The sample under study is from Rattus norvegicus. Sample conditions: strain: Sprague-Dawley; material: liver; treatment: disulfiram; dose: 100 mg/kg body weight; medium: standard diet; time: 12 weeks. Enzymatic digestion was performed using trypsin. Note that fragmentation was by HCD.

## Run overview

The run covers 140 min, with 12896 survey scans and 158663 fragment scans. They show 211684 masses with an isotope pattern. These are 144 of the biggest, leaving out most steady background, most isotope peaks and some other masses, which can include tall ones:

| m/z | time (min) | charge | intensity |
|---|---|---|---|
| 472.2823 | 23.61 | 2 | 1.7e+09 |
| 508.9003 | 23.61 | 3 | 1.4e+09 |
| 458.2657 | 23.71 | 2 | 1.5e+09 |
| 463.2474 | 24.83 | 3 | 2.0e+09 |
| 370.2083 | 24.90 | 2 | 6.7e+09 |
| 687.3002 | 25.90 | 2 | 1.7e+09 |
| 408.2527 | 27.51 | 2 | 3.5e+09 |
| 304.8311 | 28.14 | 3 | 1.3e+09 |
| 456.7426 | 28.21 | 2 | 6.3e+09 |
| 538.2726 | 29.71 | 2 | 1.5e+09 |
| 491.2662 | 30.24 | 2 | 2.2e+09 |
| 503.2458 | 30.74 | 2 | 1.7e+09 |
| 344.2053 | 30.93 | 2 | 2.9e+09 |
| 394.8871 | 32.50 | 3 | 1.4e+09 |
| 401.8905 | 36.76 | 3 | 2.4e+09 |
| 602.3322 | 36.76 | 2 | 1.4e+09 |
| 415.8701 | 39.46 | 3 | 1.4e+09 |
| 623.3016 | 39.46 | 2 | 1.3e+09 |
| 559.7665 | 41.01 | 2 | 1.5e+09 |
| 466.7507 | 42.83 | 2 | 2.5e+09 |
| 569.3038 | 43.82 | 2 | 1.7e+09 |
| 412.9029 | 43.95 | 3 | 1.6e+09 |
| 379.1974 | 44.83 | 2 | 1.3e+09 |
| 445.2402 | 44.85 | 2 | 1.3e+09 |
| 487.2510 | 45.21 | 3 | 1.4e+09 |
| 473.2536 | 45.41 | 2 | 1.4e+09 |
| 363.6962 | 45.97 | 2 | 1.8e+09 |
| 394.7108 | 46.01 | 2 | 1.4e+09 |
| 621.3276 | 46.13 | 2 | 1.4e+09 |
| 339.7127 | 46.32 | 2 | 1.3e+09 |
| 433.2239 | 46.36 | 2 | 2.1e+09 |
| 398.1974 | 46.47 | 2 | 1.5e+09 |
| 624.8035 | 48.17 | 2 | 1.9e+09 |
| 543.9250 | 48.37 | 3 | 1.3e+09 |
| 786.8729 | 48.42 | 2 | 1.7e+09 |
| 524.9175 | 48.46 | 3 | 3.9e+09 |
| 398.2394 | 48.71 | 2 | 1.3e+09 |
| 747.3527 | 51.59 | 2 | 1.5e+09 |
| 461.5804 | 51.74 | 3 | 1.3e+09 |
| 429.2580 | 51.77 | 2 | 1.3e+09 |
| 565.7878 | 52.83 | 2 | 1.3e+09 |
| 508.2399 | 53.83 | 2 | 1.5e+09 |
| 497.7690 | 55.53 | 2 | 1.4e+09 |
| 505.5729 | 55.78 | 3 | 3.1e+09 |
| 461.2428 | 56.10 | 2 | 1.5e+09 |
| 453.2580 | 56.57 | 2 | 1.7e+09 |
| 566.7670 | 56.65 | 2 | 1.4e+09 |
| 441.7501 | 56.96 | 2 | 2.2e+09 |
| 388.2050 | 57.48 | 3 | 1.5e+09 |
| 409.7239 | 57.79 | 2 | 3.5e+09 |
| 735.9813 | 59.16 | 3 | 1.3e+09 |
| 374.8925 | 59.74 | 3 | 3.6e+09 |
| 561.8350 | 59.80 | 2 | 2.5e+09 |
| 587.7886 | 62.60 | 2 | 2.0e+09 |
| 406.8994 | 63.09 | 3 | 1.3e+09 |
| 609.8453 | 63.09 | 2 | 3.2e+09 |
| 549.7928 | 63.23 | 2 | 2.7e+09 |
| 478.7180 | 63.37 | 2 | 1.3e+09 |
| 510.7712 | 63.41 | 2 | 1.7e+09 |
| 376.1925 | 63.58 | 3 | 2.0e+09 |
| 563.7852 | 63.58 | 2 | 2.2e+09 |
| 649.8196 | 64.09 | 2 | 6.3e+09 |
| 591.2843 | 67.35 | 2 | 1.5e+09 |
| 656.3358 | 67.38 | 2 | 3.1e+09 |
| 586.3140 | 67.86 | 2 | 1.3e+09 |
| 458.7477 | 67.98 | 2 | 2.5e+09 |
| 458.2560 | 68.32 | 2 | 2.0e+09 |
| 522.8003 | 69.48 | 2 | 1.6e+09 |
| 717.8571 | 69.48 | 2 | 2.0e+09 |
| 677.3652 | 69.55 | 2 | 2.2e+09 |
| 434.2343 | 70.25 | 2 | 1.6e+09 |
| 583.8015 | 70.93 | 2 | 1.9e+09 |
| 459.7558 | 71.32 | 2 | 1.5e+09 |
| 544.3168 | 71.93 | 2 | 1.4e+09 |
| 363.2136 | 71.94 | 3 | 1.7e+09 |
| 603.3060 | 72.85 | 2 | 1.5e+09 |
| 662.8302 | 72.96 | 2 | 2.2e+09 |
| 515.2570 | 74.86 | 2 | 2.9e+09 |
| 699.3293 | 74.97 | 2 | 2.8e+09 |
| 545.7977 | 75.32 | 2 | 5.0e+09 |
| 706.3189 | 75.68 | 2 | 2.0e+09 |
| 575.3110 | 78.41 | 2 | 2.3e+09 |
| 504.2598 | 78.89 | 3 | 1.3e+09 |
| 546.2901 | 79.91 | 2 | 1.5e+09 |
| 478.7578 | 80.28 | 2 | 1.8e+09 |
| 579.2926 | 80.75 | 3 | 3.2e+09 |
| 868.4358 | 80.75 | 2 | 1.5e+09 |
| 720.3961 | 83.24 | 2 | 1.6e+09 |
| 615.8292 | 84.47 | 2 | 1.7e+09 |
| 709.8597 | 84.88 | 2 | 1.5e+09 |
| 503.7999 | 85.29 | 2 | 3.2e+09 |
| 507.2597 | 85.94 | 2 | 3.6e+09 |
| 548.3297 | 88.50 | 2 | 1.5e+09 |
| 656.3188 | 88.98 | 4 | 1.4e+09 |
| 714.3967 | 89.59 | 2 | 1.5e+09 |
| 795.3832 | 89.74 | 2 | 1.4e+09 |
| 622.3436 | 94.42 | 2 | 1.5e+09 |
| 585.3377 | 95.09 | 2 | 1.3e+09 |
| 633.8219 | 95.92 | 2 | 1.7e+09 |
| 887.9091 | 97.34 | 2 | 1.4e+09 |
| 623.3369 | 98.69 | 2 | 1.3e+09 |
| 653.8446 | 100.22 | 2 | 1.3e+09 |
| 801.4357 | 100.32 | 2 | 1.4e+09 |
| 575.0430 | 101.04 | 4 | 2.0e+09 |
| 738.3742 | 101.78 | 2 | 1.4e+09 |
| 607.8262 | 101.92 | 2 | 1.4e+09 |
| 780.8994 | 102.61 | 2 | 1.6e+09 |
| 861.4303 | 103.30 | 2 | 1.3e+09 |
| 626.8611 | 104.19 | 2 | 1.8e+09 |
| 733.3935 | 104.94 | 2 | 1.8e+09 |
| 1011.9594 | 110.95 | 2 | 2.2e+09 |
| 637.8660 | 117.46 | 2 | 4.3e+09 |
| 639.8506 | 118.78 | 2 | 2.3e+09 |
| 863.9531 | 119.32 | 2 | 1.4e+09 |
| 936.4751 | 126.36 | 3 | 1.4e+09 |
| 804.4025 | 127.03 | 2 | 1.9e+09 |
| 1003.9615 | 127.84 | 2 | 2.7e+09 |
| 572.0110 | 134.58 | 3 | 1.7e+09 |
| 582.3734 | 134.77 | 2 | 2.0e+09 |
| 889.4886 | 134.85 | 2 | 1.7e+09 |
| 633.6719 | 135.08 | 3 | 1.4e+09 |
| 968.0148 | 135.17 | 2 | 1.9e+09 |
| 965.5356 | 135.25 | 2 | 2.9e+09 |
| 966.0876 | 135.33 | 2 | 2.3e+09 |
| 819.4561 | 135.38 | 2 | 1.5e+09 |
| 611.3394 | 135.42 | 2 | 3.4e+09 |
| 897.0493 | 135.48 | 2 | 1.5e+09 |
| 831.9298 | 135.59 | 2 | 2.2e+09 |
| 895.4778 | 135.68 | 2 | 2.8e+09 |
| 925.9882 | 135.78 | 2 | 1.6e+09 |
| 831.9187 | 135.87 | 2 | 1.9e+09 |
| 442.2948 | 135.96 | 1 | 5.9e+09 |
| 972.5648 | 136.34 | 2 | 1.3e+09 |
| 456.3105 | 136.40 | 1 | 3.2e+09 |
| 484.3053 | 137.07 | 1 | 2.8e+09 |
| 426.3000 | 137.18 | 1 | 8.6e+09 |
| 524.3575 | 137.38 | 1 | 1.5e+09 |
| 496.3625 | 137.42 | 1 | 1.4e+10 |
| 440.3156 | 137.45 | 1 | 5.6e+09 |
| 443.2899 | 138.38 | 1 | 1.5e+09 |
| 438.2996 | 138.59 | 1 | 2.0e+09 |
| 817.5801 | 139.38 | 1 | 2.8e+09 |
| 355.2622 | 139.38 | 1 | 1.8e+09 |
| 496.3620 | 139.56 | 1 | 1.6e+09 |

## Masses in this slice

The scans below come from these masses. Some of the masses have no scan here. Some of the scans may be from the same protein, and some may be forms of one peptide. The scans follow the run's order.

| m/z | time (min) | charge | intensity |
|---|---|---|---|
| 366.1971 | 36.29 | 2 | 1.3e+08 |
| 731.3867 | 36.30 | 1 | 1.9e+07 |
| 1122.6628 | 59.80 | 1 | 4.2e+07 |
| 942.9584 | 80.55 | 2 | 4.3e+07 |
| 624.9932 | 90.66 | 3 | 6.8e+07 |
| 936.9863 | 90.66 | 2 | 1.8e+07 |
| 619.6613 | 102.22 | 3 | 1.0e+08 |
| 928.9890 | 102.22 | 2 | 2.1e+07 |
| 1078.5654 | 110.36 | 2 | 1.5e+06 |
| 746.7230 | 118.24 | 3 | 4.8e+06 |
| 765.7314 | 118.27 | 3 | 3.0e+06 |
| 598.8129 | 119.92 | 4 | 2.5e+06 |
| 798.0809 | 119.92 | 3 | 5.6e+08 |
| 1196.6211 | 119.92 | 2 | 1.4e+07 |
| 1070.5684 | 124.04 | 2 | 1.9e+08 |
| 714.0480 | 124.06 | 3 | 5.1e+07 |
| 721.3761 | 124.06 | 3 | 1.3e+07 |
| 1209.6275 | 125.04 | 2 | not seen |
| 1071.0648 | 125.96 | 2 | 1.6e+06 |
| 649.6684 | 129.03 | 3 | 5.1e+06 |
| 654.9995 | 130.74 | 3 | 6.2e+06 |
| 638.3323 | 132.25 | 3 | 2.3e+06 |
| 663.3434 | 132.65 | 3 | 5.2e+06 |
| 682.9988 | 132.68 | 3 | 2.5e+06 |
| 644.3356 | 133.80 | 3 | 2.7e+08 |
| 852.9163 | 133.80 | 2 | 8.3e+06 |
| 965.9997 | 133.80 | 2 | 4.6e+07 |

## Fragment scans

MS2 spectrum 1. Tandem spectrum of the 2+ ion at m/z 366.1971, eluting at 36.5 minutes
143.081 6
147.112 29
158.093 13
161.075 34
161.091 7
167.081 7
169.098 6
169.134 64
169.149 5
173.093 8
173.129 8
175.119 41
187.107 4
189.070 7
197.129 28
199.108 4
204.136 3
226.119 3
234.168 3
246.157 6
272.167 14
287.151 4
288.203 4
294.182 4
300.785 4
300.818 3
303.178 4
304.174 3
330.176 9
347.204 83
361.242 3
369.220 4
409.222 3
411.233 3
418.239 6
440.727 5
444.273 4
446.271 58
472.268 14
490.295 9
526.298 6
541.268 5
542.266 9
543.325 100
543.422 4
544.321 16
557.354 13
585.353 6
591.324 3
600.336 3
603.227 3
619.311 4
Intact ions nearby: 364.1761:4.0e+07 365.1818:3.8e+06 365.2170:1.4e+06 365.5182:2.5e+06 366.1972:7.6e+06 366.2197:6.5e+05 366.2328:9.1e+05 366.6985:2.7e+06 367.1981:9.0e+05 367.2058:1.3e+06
Proposed peptides:
* GMPVTAR (confidence 99%)
Source protein: Peroxiredoxin-6 (Prdx6, O35244)
Assignments: y5+ at 543.33, y3+ at 347.20, int(PV-CO) at 169.13, y4+ at 446.27, y1+ at 175.12, a2+ at 161.08, int(PV) at 197.13, y5++ at 272.17, y1-NH3+ at 158.09, y3-NH3+ at 330.18, int(TA) at 173.09, b2+ at 189.07, y5-NH3+ at 526.30, y2+ at 246.16

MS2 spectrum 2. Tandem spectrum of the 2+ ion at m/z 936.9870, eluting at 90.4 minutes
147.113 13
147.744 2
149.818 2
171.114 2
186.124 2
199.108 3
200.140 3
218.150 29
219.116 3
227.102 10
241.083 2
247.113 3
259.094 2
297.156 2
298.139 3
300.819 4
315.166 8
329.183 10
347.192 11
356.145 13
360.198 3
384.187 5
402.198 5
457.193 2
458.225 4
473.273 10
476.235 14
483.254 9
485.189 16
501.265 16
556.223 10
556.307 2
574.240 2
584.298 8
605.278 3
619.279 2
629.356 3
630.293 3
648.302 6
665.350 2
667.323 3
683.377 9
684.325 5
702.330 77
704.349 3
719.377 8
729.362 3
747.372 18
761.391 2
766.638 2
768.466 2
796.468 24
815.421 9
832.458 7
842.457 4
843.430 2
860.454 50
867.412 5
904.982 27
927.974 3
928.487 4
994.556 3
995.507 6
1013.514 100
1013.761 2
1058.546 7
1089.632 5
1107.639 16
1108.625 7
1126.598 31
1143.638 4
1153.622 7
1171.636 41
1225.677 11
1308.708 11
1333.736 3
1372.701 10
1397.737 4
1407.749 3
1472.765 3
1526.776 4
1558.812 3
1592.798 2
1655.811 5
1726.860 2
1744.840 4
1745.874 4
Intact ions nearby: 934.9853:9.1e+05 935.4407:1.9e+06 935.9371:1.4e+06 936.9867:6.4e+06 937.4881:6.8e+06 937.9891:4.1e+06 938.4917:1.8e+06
Proposed peptides:
* KGESVM(+15.99)VLPTLPEEEAK (confidence 99%)
Source protein: Peroxiredoxin-6 (Prdx6, O35244)
Assignments: y9+ at 1013.51, y6+ at 702.33, b8+ at 860.45, b11+ at 1171.64, y10+ at 1126.60, y2+ at 218.15, precursor-CH4SO++ at 904.98, b7+ at 747.37, b11-CH4SO+ at 1107.64, int(PEEE) at 485.19, b5+ at 501.27, y4+ at 476.24, int(PEE) at 356.15, y1+ at 147.11, y12-CH4SO+ at 1308.71, y11+ at 1225.68, y3+ at 347.19, y3-H2O+ at 329.18, a5+ at 473.27, y12+ at 1372.70, int(PEEEA) at 556.22, int(PE) at 227.10, y7+ at 815.42, b5-H2O+ at 483.25, b3+ at 315.17, a7+ at 719.38, b10+ at 1058.55, b11-H2O+ at 1153.62, a8+ at 832.46, b6+ at 648.30, y9-H2O+ at 995.51, y6-H2O+ at 684.33, b15+ at 1655.81, b4-H2O+ at 384.19, b4+ at 402.20, b13+ at 1397.74, b14+ at 1526.78, a11+ at 1143.64, y4-H2O+ at 458.23, y2-H2O+ at 200.14, y14+ at 1558.81, int(PT) at 199.11, y5+ at 605.28, b6-H2O+ at 630.29, int(VM(+15.99)-CO) at 219.12, b10-CH4SO+ at 994.56, int(VM(+15.99)) at 247.11, b13-CH4SO+ at 1333.74, b3-NH3+ at 298.14, precursor-H2O++ at 927.97, b7-H2O+ at 729.36, b3-H2O+ at 297.16, b2+ at 186.12, int(EE) at 259.09, b16+ at 1726.86, int(PT-CO) at 171.11, int(EE-H2O) at 241.08, b8-NH3+ at 843.43

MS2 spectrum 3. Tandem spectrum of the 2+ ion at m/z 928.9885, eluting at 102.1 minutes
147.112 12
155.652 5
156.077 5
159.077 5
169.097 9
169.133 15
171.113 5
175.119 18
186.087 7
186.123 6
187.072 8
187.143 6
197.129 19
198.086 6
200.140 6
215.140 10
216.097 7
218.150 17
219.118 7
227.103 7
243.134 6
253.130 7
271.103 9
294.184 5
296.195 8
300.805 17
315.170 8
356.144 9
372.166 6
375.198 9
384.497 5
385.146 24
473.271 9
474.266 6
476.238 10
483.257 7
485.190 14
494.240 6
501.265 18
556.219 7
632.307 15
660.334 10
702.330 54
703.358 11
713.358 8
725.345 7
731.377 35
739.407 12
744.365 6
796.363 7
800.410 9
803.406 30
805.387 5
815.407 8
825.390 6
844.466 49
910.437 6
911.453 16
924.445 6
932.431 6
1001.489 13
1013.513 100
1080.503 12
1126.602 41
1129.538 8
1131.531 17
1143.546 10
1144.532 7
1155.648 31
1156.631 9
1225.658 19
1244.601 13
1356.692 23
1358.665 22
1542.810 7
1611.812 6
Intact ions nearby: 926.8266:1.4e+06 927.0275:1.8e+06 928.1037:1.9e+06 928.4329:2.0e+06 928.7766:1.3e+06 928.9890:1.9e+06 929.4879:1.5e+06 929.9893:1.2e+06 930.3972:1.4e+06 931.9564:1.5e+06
Relative to scan 2, the neutral mass is about 16.00 Da lighter. The peaks in common include scan 2's y1+, y2+, y4+, y6+, y7+, y9+, y10+ and y11+. Shifted by that mass: scan 2's b6+ to 632.31, b7+ to 731.38, b8+ to 844.47, b11+ to 1155.65, y12+ to 1356.69.
Proposed peptides:
* KGESVMVLPTLPEEEAK (confidence 99%)
Source protein: Peroxiredoxin-6 (Prdx6, O35244)
Assignments: y9+ at 1013.51, y6+ at 702.33, b8+ at 844.47, y10+ at 1126.60, b7+ at 731.38, b11+ at 1155.65, y12+ at 1356.69, y11+ at 1225.66, int(TL-H2O) at 197.13, b5+ at 501.27, y2+ at 218.15, b6+ at 632.31, int(PEEE) at 485.19, y1+ at 147.11, int(TL) at 215.14, y4+ at 476.24, a5+ at 473.27, b2-NH3+ at 169.10, int(PEE) at 356.14, b3+ at 315.17, y7+ at 815.41, int(GE) at 187.07, b7-H2O+ at 713.36, int(PE) at 227.10, b5-H2O+ at 483.26, y14+ at 1542.81, b2+ at 186.12, int(TL-CO) at 187.14, y2-H2O+ at 200.14, int(GE-CO) at 159.08

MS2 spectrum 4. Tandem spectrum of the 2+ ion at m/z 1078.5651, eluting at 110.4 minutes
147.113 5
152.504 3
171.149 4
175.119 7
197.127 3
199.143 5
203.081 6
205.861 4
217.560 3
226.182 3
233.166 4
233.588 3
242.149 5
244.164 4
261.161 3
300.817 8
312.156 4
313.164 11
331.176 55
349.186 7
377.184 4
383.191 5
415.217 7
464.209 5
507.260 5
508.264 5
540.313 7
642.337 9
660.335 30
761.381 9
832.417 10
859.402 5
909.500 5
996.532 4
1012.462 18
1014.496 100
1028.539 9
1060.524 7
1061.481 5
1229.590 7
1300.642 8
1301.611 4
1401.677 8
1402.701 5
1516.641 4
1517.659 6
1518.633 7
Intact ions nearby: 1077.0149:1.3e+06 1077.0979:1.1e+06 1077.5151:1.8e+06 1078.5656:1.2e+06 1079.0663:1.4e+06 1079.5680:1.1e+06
Proposed peptides:
* VVDSLQLTASNPVATPVDW(+15.99)K (confidence 90%)
Source protein: Peroxiredoxin-6 (Prdx6, O35244)
Assignments: y2-H2O+ at 331.18, y5+ at 660.34, y7+ at 832.42, b6+ at 642.34, y6+ at 761.38, y9+ at 1028.54, y12+ at 1300.64, int(VDSL) at 415.22, y2+ at 349.19, y3+ at 464.21, b4-H2O+ at 383.19, y1+ at 147.11, b9-H2O+ at 909.50, b2+ at 199.14, int(PVD) at 312.16, a2+ at 171.15, b10-H2O+ at 996.53

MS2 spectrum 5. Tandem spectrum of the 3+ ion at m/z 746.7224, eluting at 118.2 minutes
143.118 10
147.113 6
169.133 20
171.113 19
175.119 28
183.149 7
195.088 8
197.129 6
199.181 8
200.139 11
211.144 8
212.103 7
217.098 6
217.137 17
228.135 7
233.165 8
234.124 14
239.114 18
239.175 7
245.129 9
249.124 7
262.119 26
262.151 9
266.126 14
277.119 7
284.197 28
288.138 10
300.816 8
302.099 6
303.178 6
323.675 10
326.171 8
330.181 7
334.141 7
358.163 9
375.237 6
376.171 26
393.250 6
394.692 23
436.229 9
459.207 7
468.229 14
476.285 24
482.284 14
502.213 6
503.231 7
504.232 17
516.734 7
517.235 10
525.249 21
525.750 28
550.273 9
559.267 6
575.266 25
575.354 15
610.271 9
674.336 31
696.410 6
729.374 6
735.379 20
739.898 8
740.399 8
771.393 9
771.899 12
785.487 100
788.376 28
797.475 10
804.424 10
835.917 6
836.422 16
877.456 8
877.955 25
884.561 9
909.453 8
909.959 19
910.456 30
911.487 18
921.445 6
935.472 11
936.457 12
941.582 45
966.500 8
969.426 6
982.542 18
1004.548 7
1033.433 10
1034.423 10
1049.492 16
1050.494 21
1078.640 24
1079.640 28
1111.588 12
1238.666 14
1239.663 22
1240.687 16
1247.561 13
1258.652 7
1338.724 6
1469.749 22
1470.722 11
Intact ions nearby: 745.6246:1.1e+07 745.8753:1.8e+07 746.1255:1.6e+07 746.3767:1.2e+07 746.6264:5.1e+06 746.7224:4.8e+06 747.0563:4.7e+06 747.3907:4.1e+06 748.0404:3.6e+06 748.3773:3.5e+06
Proposed peptides:
* GLLLGDEAPNFEANTTIGHIR (confidence 90%)
Source protein: Peroxiredoxin-6 (Prdx6, O35244)
Assignments: y1+ at 175.12, b3+ at 284.20, y13+ at 1469.75, y13++ at 735.38, b2+ at 171.11, y9+ at 982.54, y4+ at 482.28, y10+ at 1111.59, a2+ at 143.12, y11+ at 1258.65, y6+ at 696.41, y17++ at 921.45

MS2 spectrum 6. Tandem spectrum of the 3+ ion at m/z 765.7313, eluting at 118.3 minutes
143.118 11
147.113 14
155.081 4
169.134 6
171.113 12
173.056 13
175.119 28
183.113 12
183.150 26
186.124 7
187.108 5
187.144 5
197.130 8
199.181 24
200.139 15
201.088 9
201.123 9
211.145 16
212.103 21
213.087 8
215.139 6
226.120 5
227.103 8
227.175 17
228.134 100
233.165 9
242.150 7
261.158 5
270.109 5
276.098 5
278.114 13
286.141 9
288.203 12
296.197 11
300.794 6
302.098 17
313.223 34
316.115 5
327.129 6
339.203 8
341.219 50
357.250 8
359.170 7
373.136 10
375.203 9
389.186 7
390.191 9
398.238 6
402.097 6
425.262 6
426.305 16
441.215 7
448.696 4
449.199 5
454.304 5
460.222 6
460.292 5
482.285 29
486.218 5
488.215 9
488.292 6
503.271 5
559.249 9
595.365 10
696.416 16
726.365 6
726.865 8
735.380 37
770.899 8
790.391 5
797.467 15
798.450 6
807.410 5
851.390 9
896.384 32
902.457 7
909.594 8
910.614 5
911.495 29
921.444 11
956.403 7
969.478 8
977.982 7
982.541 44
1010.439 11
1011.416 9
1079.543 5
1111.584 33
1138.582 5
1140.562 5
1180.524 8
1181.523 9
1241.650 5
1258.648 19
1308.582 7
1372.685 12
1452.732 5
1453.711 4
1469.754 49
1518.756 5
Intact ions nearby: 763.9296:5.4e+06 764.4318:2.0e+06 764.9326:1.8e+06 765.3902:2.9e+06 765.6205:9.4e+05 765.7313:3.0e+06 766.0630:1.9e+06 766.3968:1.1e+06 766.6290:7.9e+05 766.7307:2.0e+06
Against scan 5, the neutral mass is about 57.03 Da heavier. The two peak together, so the shorter may have broken off the longer in the ion source. Recurring here: that scan's y4+, y6+, y9+, y10+, y11+, y13+, y13++ and y17++. Moved by the same mass: scan 5's b2+ to 228.13 (b3+ here), b3+ to 341.22 (b4+ here).
Proposed peptides:
* GGLLLGDEAPNFEANTTIGHIR (confidence 99%)
Source protein: Peroxiredoxin-6 (Prdx6, O35244)
Assignments: b3+ at 228.13, b4+ at 341.22, y13+ at 1469.75, y9+ at 982.54, y13++ at 735.38, a4+ at 313.22, y10+ at 1111.58, y4+ at 482.29, y8+ at 911.50, y1+ at 175.12, int(LL-CO) at 199.18, int(PN) at 212.10, y11+ at 1258.65, int(LL) at 227.18, int(GDE) at 302.10, y6+ at 696.42, a5+ at 426.31, a3+ at 200.14, y7+ at 797.47, int(GD) at 173.06, int(GL) at 171.11, y12+ at 1372.69, y2+ at 288.20, y17++ at 921.44, int(GL-CO) at 143.12, int(GDEA) at 373.14, y5+ at 595.37, int(LGD) at 286.14, int(PNFEA) at 559.25, int(PNFE) at 488.22, int(EA) at 201.09, y14++ at 770.90, y13-NH3++ at 726.87, y18-NH3++ at 969.48, int(TI-H2O) at 197.13, int(PNF) at 359.17, y18++ at 977.98, int(TI) at 215.14, y13-H2O++ at 726.37, y3+ at 425.26, y13-NH3+ at 1452.73, int(DEA) at 316.12, b5+ at 454.30, int(TI-CO) at 187.14

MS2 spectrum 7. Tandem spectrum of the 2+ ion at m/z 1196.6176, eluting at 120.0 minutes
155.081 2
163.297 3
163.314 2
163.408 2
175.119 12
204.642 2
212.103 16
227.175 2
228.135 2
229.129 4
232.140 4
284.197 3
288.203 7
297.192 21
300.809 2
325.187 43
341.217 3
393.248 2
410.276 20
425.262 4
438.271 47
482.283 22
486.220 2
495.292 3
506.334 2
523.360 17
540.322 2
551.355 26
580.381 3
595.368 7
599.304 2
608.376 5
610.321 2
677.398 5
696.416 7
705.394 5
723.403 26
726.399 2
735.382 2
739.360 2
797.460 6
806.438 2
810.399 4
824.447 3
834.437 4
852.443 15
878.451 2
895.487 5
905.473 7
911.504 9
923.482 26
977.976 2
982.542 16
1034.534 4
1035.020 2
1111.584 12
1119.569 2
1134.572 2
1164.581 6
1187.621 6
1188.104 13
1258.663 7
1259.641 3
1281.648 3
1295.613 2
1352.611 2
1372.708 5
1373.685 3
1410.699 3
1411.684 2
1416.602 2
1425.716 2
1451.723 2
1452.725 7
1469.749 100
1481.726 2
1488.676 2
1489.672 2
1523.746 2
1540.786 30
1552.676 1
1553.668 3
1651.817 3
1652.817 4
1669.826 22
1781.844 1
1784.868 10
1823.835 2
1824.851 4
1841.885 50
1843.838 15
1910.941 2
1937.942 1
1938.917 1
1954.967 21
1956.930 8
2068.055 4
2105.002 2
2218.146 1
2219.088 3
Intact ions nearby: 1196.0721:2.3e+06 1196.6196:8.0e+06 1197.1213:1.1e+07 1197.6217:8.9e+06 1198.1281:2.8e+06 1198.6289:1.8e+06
Relative to scan 6, this peptide measures about 97.05 Da heavier. The peaks in common include scan 6's y8+, y9+, y10+, y11+, y12+, y13+, y13++ and y18++. Shifted by that mass: that scan's b3+ to 325.19 (b4+ here), b4+ to 438.27 (b5+ here), b5+ to 551.36 (b6+ here).
Proposed peptides:
* PGGLLLGDEAPNFEANTTIGHIR (confidence 99%)
Source protein: Peroxiredoxin-6 (Prdx6, O35244)
Assignments: y13+ at 1469.75, y17+ at 1841.89, b5+ at 438.27, b4+ at 325.19, y14+ at 1540.79, b6+ at 551.36, b8+ at 723.40, b10+ at 923.48, y4+ at 482.28, y15+ at 1669.83, y18+ at 1954.97, a4+ at 297.19, a5+ at 410.28, a6+ at 523.36, y9+ at 982.54, b3+ at 212.10, b9+ at 852.44, precursor-NH3++ at 1188.10, y1+ at 175.12, y10+ at 1111.58, y16+ at 1784.87, y8+ at 911.50, y11+ at 1258.66, y6+ at 696.42, b10-H2O+ at 905.47, y2+ at 288.20, y5+ at 595.37, y13-NH3+ at 1452.73, y7+ at 797.46, precursor-H2O++ at 1187.62, b7+ at 608.38, a10+ at 895.49, y12+ at 1372.71, b8-H2O+ at 705.39, y19+ at 2068.06, b9-H2O+ at 834.44, y15-NH3+ at 1652.82, y17-NH3+ at 1824.85, y3+ at 425.26, y19++ at 1034.53, y15-H2O+ at 1651.82, a7+ at 580.38, int(GGLL) at 341.22, int(GLL) at 284.20, b13+ at 1281.65, b14+ at 1410.70, a9+ at 824.45, b2+ at 155.08, y14-NH3+ at 1523.75, y18++ at 977.98, b12+ at 1134.57, b19+ at 1910.94, y13++ at 735.38, b15+ at 1481.73, y21++ at 1119.57, int(GGL) at 228.14, int(LL) at 227.18, y18-NH3+ at 1937.94

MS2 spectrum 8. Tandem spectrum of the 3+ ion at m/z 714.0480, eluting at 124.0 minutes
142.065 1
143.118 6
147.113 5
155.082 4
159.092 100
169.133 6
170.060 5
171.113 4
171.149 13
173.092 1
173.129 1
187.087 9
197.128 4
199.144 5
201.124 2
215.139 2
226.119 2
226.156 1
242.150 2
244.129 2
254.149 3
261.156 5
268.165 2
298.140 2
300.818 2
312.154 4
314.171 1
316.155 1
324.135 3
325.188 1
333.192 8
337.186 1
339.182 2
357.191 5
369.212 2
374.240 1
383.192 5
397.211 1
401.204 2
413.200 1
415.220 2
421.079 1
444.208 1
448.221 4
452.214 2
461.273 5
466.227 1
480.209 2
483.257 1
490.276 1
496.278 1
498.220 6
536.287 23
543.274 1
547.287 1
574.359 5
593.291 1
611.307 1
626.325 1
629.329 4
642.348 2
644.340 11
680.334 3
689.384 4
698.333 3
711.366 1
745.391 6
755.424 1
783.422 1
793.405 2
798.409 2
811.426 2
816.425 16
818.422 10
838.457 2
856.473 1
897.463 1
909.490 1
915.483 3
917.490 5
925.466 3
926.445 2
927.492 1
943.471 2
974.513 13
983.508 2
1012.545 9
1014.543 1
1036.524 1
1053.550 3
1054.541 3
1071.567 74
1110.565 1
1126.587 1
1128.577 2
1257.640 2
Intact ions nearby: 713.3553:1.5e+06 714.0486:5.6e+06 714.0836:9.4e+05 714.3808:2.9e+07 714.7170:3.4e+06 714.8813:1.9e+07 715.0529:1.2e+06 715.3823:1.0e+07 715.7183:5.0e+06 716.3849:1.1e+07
Against scan 4, the neutral mass is about 15.99 Da lighter. The peaks in common include that scan's b2+, b6+ and y1+. Shifted by that mass: scan 4's y2+ to 333.19, y3+ to 448.22, y5+ to 644.34, y6+ to 745.39, y7+ to 816.43.
Proposed peptides:
* VVDSLQLTASNPVATPVDWK (confidence 99%)
Source protein: Peroxiredoxin-6 (Prdx6, O35244)
Assignments: immonium W at 159.09, y7+ at 816.43, a2+ at 171.15, y5+ at 644.34, y9+ at 1012.55, y2+ at 333.19, int(PV-CO) at 169.13, y6+ at 745.39, b2+ at 199.14, y1+ at 147.11, b4-H2O+ at 383.19, int(PV) at 197.13, int(TA-H2O) at 155.08, int(PVD) at 312.15, y3+ at 448.22, y8+ at 915.48, int(LQ) at 242.15, int(PVA) at 268.17, y7-H2O+ at 798.41, int(LT) at 215.14, b8-H2O+ at 838.46, int(SL) at 201.12, b11+ at 1128.58, int(PVAT) at 369.21, b6+ at 642.35, b4+ at 401.20, int(VDSL) at 415.22, b10+ at 1014.54, b11-H2O+ at 1110.57, b3+ at 314.17, y4+ at 547.29, int(DSLQ) at 444.21, int(SL-CO) at 173.13, int(TA) at 173.09, b8+ at 856.47, y10+ at 1126.59, int(TPVD) at 413.20, y5-H2O+ at 626.33, b7+ at 755.42, b5-H2O+ at 496.28
Another precursor seems to contribute: GLWPGVEDLSLNK, 2+, precursor 714.38. Ions: b2+ at 171.11, y2+ at 261.16, b3+ at 357.19, y3+ at 374.24, y4+ at 461.27, y5+ at 574.36, y6+ at 689.38, y7+ at 818.42, y8+ at 917.49, y9+ at 974.51, y10+ at 1071.57, y11+ at 1257.64

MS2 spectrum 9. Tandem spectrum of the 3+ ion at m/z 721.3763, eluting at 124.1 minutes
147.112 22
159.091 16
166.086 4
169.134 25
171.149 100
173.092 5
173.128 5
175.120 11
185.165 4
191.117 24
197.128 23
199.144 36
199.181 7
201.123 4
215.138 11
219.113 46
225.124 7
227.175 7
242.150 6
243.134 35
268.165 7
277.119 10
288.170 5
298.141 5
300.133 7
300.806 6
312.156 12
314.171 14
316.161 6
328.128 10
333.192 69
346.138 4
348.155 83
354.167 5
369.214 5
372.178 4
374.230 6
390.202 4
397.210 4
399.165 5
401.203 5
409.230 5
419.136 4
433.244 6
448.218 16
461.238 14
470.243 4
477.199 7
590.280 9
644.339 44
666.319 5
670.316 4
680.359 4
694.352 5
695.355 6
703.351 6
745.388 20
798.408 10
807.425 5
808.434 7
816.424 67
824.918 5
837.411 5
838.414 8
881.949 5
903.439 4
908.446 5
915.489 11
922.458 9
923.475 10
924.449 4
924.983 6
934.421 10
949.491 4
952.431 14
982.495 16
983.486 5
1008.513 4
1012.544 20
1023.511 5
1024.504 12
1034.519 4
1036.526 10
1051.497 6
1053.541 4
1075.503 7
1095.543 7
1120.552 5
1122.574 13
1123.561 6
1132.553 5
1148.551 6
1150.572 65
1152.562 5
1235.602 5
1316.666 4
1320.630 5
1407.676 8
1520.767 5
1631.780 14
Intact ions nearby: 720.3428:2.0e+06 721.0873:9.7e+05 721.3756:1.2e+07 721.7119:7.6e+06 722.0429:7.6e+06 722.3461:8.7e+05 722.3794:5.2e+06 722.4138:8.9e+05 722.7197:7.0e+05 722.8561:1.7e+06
Proposed peptides: unassigned

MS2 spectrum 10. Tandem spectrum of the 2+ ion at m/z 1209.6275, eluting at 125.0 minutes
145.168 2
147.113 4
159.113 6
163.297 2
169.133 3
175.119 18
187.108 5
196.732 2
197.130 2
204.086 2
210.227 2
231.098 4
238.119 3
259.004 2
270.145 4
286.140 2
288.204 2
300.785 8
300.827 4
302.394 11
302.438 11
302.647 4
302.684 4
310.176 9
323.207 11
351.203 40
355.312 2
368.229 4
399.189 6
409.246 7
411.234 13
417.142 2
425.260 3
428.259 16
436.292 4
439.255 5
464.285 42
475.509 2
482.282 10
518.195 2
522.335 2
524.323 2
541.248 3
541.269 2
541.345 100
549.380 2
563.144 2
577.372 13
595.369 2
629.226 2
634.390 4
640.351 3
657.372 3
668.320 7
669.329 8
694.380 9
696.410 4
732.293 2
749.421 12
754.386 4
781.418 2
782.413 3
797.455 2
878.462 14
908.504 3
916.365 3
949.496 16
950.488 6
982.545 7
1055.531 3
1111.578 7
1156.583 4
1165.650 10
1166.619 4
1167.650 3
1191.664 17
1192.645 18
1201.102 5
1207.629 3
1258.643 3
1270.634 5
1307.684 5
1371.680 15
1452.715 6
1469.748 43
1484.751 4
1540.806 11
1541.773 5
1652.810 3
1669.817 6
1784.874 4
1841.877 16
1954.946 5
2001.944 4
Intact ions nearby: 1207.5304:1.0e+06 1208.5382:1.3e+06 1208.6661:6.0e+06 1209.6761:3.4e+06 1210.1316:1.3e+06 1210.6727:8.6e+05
Compared with scan 7, the neutral mass is about 26.02 Da heavier. Shared peaks include scan 7's y10+, y11+, y13+, y14+, y15+, y16+, y17+ and y18+. Shifted by that mass: that scan's b3+ to 238.12, b4+ to 351.20, b5+ to 464.29, b6+ to 577.37, b7+ to 634.39.
Proposed peptides:
* (+26.02)-PGGLLLGDEAPNFEANTTIGHIR (confidence 90%)
Source protein: Peroxiredoxin-6 (Prdx6, O35244)
Assignments: y13+ at 1469.75, b5+ at 464.29, b4+ at 351.20, y1+ at 175.12, b10+ at 949.50, y17+ at 1841.88, b9+ at 878.46, b6+ at 577.37, b8+ at 749.42, y14+ at 1540.81, a4+ at 323.21, y4+ at 482.28, y9+ at 982.55, y10+ at 1111.58, y15+ at 1669.82, y13-NH3+ at 1452.72, precursor-NH3++ at 1201.10, y18+ at 1954.95, b13+ at 1307.68, y16+ at 1784.87, b7+ at 634.39, y6+ at 696.41, a5+ at 436.29, b3+ at 238.12, y11+ at 1258.64, y3+ at 425.26, y15-NH3+ at 1652.81, y7+ at 797.46, y5+ at 595.37, y2+ at 288.20, int(LGD) at 286.14

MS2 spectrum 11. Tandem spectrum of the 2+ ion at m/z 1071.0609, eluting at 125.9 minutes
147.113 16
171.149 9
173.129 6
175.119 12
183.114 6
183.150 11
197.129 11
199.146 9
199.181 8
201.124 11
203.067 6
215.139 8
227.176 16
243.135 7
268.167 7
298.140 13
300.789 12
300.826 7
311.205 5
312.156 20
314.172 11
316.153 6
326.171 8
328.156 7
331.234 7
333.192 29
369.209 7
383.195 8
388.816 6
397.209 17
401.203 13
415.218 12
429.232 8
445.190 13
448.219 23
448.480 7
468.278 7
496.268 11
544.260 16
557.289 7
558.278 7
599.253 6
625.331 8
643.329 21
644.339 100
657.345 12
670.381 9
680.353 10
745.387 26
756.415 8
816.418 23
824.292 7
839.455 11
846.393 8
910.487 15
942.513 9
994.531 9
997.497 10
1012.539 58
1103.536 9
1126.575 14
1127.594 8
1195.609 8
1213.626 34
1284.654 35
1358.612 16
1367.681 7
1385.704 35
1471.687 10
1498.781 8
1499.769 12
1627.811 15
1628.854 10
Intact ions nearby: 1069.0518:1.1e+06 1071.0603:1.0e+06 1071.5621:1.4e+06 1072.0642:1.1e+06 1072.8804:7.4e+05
Against scan 8, the neutral mass is about 0.99 Da heavier. The peaks in common include that scan's y1+, y2+, y3+, y5+, y6+, y7+, y9+ and y10+. Moved by the same mass: scan 8's b6+ to 643.33, b7+ to 756.42.
Proposed peptides:
* VVDSLQ(+0.98)LTASNPVATPVDWK (confidence 99%)
Source protein: Peroxiredoxin-6 (Prdx6, O35244)
Assignments: y5+ at 644.34, y9+ at 1012.54, y13+ at 1385.70, y12+ at 1284.65, y11+ at 1213.63, y2+ at 333.19, y6+ at 745.39, y7+ at 816.42, y3+ at 448.22, b6+ at 643.33, int(PVD) at 312.16, y1+ at 147.11, y15+ at 1627.81, b9-H2O+ at 910.49, y10+ at 1126.58, b4+ at 401.20, int(DSL-H2O) at 298.14, int(DSLQ(+0.98)) at 445.19, int(VDSL) at 415.22, b8-H2O+ at 839.46, int(PV) at 197.13, int(SL) at 201.12, b5-H2O+ at 496.27, b3+ at 314.17, a2+ at 171.15, b2+ at 199.15, y9-H2O+ at 994.53, int(LT) at 215.14, y14+ at 1498.78, y11-H2O+ at 1195.61, b7+ at 756.42, b4-H2O+ at 383.20, int(LQ(+0.98)) at 243.14, y13-H2O+ at 1367.68, int(PVA) at 268.17, int(SL-H2O) at 183.11, int(DS) at 203.07, int(DSL) at 316.15, int(SL-CO) at 173.13

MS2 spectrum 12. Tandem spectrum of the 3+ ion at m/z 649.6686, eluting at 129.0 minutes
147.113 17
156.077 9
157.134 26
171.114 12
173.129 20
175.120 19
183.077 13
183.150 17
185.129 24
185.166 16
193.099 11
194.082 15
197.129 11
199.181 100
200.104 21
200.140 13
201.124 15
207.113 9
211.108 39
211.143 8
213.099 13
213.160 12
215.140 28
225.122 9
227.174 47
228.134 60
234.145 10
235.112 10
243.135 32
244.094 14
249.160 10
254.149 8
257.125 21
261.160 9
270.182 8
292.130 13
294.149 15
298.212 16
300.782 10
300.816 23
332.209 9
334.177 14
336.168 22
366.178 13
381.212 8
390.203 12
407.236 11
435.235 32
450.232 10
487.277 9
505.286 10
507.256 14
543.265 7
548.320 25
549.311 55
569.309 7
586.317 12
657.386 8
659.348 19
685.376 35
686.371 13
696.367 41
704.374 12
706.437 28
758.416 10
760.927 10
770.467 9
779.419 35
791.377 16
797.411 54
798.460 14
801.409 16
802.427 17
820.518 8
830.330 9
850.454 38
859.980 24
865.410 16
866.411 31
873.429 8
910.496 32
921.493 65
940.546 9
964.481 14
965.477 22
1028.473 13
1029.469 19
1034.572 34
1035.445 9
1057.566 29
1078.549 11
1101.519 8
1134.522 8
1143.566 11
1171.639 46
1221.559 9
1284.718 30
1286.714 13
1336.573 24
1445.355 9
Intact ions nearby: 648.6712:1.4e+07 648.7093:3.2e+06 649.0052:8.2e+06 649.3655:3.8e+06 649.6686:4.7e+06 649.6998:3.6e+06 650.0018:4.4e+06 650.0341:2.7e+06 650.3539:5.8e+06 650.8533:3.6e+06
Proposed peptides:
* LIALSIDSVEDHFAW(+15.99)SK (confidence 40%)
Source protein: Peroxiredoxin-6 (Prdx6, O35244), if the peptide is right
Assignments: a2+ at 199.18, b2+ at 227.17, y11+ at 1336.57, y1+ at 147.11, b3+ at 298.21, y6+ at 791.38, y4+ at 507.26, y2+ at 234.15, y8+ at 1035.45, y10+ at 1221.56, y9+ at 1134.52

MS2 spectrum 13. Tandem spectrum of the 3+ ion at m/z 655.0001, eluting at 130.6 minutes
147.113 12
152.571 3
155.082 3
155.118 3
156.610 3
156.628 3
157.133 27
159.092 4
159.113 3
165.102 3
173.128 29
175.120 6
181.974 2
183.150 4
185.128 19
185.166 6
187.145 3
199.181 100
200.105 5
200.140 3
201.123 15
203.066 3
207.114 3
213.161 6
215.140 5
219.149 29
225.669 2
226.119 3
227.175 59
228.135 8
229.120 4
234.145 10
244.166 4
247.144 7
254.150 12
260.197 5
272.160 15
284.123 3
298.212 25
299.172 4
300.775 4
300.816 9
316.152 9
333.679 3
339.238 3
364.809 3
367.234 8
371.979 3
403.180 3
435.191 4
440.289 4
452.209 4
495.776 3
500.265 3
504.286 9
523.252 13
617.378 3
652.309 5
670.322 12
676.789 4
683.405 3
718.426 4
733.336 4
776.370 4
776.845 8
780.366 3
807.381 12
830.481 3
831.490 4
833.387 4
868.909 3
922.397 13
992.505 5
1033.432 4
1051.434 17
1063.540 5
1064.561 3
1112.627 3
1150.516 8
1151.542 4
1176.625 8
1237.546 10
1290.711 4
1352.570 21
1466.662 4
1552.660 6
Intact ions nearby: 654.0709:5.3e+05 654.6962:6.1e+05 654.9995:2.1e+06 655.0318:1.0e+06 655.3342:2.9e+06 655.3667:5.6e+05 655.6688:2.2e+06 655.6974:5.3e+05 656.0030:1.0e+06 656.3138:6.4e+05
Proposed peptides:
* LIALSIDSVEDHFAW(+31.99)SK (confidence 90%)
Source protein: Peroxiredoxin-6 (Prdx6, O35244)
Assignments: a2+ at 199.18, b2+ at 227.18, int(LS-CO) at 173.13, int(IA-CO) at 157.13, b3+ at 298.21, y11+ at 1352.57, int(IA) at 185.13, y8+ at 1051.43, int(LS) at 201.12, int(ALS) at 272.16, y4+ at 523.25, y7+ at 922.40, y6+ at 807.38, y1+ at 147.11, y5+ at 670.32, int(ALS-H2O) at 254.15, y10+ at 1237.55, y2+ at 234.15, int(SID) at 316.15, y9+ at 1150.52, y13++ at 776.85, y5-H2O+ at 652.31, y3-NH3+ at 435.19, int(ID) at 229.12, y3+ at 452.21, y11++ at 676.79, y12++ at 733.34, y8-H2O+ at 1033.43, y14++ at 833.39, immonium W at 159.09, int(DS) at 203.07, y15++ at 868.91, int(SIDS) at 403.18

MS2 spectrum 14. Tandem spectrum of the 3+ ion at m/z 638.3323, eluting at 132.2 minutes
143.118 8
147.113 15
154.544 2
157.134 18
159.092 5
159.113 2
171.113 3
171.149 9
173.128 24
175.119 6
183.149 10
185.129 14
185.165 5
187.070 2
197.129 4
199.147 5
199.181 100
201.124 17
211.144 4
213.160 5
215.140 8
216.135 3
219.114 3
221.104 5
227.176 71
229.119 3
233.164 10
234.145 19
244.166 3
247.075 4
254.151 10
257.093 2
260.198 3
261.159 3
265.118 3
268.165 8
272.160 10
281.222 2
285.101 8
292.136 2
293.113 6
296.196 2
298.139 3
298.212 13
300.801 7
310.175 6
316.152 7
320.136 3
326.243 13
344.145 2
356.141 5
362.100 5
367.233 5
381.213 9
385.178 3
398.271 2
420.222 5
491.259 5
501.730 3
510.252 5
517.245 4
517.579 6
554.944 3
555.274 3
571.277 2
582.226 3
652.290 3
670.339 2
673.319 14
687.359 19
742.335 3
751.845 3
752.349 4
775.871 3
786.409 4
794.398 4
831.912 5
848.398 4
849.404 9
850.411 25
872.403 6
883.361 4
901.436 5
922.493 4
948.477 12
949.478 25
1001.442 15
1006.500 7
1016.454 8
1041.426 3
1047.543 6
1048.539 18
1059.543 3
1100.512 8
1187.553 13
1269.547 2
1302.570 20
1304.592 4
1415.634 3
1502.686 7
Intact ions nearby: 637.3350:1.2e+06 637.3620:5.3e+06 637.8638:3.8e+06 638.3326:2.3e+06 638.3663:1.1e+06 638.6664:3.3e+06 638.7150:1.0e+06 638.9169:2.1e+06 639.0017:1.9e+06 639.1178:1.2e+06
Against scan 13, this peptide measures about 50.00 Da lighter. Shared peaks include that scan's b2+, b3+, y1+ and y2+. Moved by the same mass: that scan's y7+ to 872.40, y8+ to 1001.44, y9+ to 1100.51, y10+ to 1187.55, y11+ to 1302.57.
Proposed peptides:
* LIALSIDSVED(-18.01)HFAWSK (confidence 85%)
Source protein: Peroxiredoxin-6 (Prdx6, O35244)
Assignments: a2+ at 199.18, b2+ at 227.18, y11+ at 1302.57, y2+ at 234.15, y8+ at 1001.44, y1+ at 147.11, b3+ at 298.21, y10+ at 1187.55, int(ALS-H2O) at 254.15, int(ALS) at 272.16, y9+ at 1100.51, y13+ at 1502.69, int(SID) at 316.15, y7+ at 872.40, y3+ at 420.22, immonium W at 159.09, y4+ at 491.26, y13++ M+1 at 752.35, y12+ at 1415.63, int(SID-H2O) at 298.14, y13++ at 751.85, y2-H2O+ at 216.14

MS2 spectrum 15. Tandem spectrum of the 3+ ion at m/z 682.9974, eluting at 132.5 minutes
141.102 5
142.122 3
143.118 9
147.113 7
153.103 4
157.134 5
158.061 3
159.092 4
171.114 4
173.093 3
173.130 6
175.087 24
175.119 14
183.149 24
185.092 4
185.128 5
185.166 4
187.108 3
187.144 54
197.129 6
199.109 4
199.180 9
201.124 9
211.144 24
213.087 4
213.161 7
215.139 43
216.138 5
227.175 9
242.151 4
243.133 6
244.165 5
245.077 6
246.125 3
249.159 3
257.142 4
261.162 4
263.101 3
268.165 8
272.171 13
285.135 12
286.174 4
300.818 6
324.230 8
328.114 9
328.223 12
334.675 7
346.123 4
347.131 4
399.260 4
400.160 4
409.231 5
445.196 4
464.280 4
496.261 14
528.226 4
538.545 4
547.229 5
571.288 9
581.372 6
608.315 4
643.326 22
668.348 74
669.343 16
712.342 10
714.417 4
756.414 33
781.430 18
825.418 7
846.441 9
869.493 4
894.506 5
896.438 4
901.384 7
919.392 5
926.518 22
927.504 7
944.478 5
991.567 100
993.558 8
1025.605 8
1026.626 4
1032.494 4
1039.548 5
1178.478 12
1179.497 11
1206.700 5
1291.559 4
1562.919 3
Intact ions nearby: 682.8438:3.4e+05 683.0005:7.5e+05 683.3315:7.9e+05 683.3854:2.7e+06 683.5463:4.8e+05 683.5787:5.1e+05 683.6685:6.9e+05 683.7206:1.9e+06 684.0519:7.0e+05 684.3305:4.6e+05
Proposed peptides:
* FHDFLGDSW(+15.99)GILFSHPR (confidence 90%)
Source protein: Peroxiredoxin-6 (Prdx6, O35244)
Assignments: y6+ at 756.41, y5+ at 643.33, y8+ at 926.52, y4+ at 496.26, y1+ at 175.12, y2+ at 272.17, b10+ at 1178.48, b2+ at 285.14, b8-H2O+ at 901.38, b8+ at 919.39, y3+ at 409.23, b4+ at 547.23, y10++ at 608.32, y7+ at 869.49, int(SW(+15.99)G) at 347.13, b3+ at 400.16, b11+ at 1291.56, a2+ at 257.14, immonium W at 159.09

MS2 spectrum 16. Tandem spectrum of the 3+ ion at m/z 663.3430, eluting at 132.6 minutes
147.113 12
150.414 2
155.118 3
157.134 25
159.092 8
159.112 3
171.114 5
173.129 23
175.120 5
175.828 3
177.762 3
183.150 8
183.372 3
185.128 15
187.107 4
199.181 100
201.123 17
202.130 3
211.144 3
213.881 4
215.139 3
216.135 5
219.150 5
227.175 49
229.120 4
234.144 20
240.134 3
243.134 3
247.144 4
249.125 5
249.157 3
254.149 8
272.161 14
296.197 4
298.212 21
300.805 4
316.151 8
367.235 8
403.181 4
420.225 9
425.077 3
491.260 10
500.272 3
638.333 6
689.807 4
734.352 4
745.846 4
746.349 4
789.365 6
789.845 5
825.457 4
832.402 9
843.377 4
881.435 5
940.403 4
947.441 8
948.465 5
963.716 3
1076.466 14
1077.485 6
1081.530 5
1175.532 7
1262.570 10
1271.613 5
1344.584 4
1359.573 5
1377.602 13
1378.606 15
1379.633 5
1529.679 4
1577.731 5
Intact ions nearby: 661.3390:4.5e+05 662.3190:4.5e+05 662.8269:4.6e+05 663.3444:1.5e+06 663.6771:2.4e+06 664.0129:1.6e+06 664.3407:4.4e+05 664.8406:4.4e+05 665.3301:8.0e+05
Against scan 13, the neutral mass is about 25.03 Da heavier. The peaks in common include scan 13's b2+, b3+, y1+ and y2+. Moved by the same mass: that scan's y6+ to 832.40, y7+ to 947.44, y8+ to 1076.47, y9+ to 1175.53, y10+ to 1262.57.
Proposed peptides:
* LIALSIDSVEDH(+57.02)FAWSK (confidence 75%)
Source protein: Peroxiredoxin-6 (Prdx6, O35244), if the peptide is right
Assignments: a2+ at 199.18, b2+ at 227.18, int(IA-CO) at 157.13, int(LS-CO) at 173.13, b3+ at 298.21, y2+ at 234.14, int(LS) at 201.12, int(IA) at 185.13, y11+ M+1 at 1378.61, y8+ at 1076.47, int(ALS) at 272.16, y11+ at 1377.60, y1+ at 147.11, y10+ at 1262.57, y4+ at 491.26, y3+ at 420.23, y6+ at 832.40, int(SID) at 316.15, int(ALS-H2O) at 254.15, y7+ at 947.44, immonium W at 159.09, y9+ at 1175.53, y5+ at 638.33, y13++ at 789.37, y13+ at 1577.73, y11-H2O+ at 1359.57, y15++ at 881.44, y2-H2O+ at 216.14, int(SIDS) at 403.18, int(SV) at 187.11, int(ID) at 229.12, y12++ M+1 at 746.35, y12++ at 745.85, int(SV-CO) at 159.11

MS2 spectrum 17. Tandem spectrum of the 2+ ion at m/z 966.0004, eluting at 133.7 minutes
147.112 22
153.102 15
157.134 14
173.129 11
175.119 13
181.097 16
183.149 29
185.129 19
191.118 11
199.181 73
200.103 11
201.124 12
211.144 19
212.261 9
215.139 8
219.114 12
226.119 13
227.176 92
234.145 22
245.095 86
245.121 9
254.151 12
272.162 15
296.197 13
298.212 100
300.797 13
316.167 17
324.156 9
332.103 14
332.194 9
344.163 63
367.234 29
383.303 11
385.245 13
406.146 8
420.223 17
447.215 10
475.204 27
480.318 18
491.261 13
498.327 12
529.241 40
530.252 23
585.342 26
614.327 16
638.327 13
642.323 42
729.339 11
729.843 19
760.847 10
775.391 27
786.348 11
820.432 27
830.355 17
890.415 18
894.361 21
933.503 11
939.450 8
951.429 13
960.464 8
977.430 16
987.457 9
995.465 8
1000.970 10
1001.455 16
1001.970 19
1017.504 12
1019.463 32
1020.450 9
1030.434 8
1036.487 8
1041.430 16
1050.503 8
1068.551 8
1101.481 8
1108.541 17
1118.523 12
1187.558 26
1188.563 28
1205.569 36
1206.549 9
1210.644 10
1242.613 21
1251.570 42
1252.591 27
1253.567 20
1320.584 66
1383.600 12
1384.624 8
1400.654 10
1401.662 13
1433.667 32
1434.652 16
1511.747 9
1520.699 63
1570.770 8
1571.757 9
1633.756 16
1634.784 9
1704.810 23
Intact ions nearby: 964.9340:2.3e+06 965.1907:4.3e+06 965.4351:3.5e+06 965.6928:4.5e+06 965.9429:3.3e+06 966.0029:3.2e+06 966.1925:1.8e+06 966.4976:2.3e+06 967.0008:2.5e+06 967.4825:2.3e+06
Compared with scan 14, this peptide measures about 18.01 Da heavier. Shared peaks include scan 14's b2+, b3+, y1+, y2+, y3+ and y4+. Shifted by that mass: scan 14's y7+ to 890.42, y8+ to 1019.46, y9+ to 1118.52, y10+ to 1205.57, y11+ to 1320.58.
Proposed peptides:
* LIALSIDSVEDHFAWSK (confidence 99%)
Source protein: Peroxiredoxin-6 (Prdx6, O35244)
Assignments: b3+ at 298.21, b2+ at 227.18, a2+ at 199.18, y11+ at 1320.58, y13+ at 1520.70, y10+ at 1205.57, y8+ at 1019.46, y12+ at 1433.67, y10-H2O+ M+1 at 1188.56, y6+ at 775.39, y10-H2O+ at 1187.56, y15+ at 1704.81, y1+ at 147.11, y2+ at 234.15, b5-H2O+ at 480.32, y7+ at 890.42, y3+ at 420.22, y8-H2O+ at 1001.46, int(ALS) at 272.16, int(IALS) at 385.25, y5+ at 638.33, y4+ at 491.26, b5+ at 498.33, int(ALS-H2O) at 254.15, y9+ at 1118.52, y13++ at 760.85
Another precursor seems to contribute: AFITHSGSHGIYEGIC(+57.02)NGVPM(+15.99)VMMPLFGDQM(+15.99)DNAK, 4+, precursor 964.94. Ions: b2+ at 219.11, b3+ at 332.19, y8+ at 894.36, b10+ at 995.47, y9+ at 1041.43, y11+ at 1251.57, b13+ at 1400.65, b15+ at 1570.77

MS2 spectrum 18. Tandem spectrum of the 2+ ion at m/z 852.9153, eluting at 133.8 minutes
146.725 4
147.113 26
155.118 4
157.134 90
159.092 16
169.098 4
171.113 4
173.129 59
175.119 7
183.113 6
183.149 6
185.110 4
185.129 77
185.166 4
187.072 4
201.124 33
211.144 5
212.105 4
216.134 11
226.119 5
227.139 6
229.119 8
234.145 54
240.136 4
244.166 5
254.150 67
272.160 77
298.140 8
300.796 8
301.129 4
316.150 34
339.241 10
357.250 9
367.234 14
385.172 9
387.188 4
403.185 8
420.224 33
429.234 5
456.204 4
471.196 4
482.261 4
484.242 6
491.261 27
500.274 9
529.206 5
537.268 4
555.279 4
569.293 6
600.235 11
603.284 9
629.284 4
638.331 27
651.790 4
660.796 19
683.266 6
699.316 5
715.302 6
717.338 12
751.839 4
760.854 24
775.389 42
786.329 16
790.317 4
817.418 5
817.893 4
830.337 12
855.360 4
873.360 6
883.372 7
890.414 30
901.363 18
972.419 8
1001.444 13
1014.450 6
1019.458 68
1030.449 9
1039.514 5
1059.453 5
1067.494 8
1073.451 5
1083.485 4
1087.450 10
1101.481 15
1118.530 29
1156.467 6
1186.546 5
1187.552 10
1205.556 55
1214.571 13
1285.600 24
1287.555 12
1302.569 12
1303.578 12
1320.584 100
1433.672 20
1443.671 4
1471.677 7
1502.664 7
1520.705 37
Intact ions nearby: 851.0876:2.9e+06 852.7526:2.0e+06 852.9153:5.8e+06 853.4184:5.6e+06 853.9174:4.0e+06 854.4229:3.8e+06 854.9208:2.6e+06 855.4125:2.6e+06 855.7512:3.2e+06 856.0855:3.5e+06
Compared with scan 17, this peptide measures about 226.17 Da lighter. The two peak together, so the shorter may have broken off the longer in the ion source. The peaks in common include scan 17's y7+, y8+, y9+, y10+, y11+, y12+, y13+ and y13++. Moved by the same mass: scan 17's b5+ to 272.16 (b3+ here).
Proposed peptides:
* ALSIDSVEDHFAWSK (confidence 99%)
Source protein: Peroxiredoxin-6 (Prdx6, O35244)
Assignments: y11+ at 1320.58, a2+ at 157.13, b2+ at 185.13, b3+ at 272.16, y8+ at 1019.46, b3-H2O+ at 254.15, int(LS-CO) at 173.13, y10+ at 1205.56, y2+ at 234.15, y6+ at 775.39, y13+ at 1520.71, int(SID) at 316.15, int(LS) at 201.12, y3+ at 420.22, y7+ at 890.41, y9+ at 1118.53, y4+ at 491.26, y5+ at 638.33, y1+ at 147.11, y13++ at 760.85, b12+ at 1285.60, y12+ at 1433.67, y11++ at 660.80, immonium W at 159.09, b4-H2O+ at 367.23, b11+ at 1214.57, y8-H2O+ at 1001.44, y11-H2O+ M+1 at 1303.58, y11-H2O+ at 1302.57, y12++ at 717.34, y2-H2O+ at 216.13, y10-H2O+ at 1187.55, b5+ at 500.27, y10++ at 603.28, int(SID-H2O) at 298.14, b10+ at 1067.49, int(ID) at 229.12, int(SIDS) at 403.19, b13+ at 1471.68, int(LS-H2O) at 183.11, b6-H2O+ at 569.29, int(EDHF) at 529.21, int(LSID) at 429.23, a3+ at 244.17, b5-H2O+ at 482.26, y11-H2O++ at 651.79, int(DHFA) at 471.20

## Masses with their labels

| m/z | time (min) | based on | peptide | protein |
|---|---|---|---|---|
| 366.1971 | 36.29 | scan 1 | GMPVTAR | Prdx6 |
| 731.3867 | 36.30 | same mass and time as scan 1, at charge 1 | GMPVTAR | Prdx6 |
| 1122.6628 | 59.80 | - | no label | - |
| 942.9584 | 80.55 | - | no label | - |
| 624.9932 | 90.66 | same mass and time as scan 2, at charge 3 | KGESVM(+15.99)VLPTLPEEEAK | Prdx6 |
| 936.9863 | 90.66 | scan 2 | KGESVM(+15.99)VLPTLPEEEAK | Prdx6 |
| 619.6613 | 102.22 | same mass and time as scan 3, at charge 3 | KGESVMVLPTLPEEEAK | Prdx6 |
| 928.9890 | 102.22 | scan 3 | KGESVMVLPTLPEEEAK | Prdx6 |
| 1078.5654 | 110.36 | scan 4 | VVDSLQLTASNPVATPVDW(+15.99)K | Prdx6 |
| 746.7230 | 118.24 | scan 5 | GLLLGDEAPNFEANTTIGHIR | Prdx6 |
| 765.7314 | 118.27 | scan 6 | GGLLLGDEAPNFEANTTIGHIR | Prdx6 |
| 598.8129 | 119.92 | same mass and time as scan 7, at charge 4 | PGGLLLGDEAPNFEANTTIGHIR | Prdx6 |
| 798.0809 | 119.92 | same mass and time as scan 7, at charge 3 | PGGLLLGDEAPNFEANTTIGHIR | Prdx6 |
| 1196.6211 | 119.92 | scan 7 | PGGLLLGDEAPNFEANTTIGHIR | Prdx6 |
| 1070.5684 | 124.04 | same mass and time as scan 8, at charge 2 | VVDSLQLTASNPVATPVDWK | Prdx6 |
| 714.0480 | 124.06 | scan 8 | VVDSLQLTASNPVATPVDWK | Prdx6 |
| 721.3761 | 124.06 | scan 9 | no label | - |
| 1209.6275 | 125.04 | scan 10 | (+26.02)-PGGLLLGDEAPNFEANTTIGHIR | Prdx6 |
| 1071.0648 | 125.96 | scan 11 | VVDSLQ(+0.98)LTASNPVATPVDWK | Prdx6 |
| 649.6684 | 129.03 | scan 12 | LIALSIDSVEDHFAW(+15.99)SK (only a guess) | Prdx6, if the peptide is right |
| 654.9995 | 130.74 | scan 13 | LIALSIDSVEDHFAW(+31.99)SK | Prdx6 |
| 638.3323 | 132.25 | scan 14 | LIALSIDSVED(-18.01)HFAWSK | Prdx6 |
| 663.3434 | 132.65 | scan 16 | LIALSIDSVEDH(+57.02)FAWSK (uncertain) | Prdx6, if the peptide is right |
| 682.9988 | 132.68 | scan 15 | FHDFLGDSW(+15.99)GILFSHPR | Prdx6 |
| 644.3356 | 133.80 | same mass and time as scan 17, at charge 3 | LIALSIDSVEDHFAWSK | Prdx6 |
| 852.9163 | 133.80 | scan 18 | ALSIDSVEDHFAWSK | Prdx6 |
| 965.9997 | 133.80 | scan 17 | LIALSIDSVEDHFAWSK | Prdx6 |

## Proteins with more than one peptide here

- Scans 1, 2, 3, 4, 5, 6, 7, 8, 10, 11, 13, 14, 15, 17 and 18: 9 peptides of Peroxiredoxin-6 (Prdx6, O35244). These scans cover residues 2-41, 68-84, 126-132 and 163-199 of its 224 residues. Scans 12 and 16 may belong here too.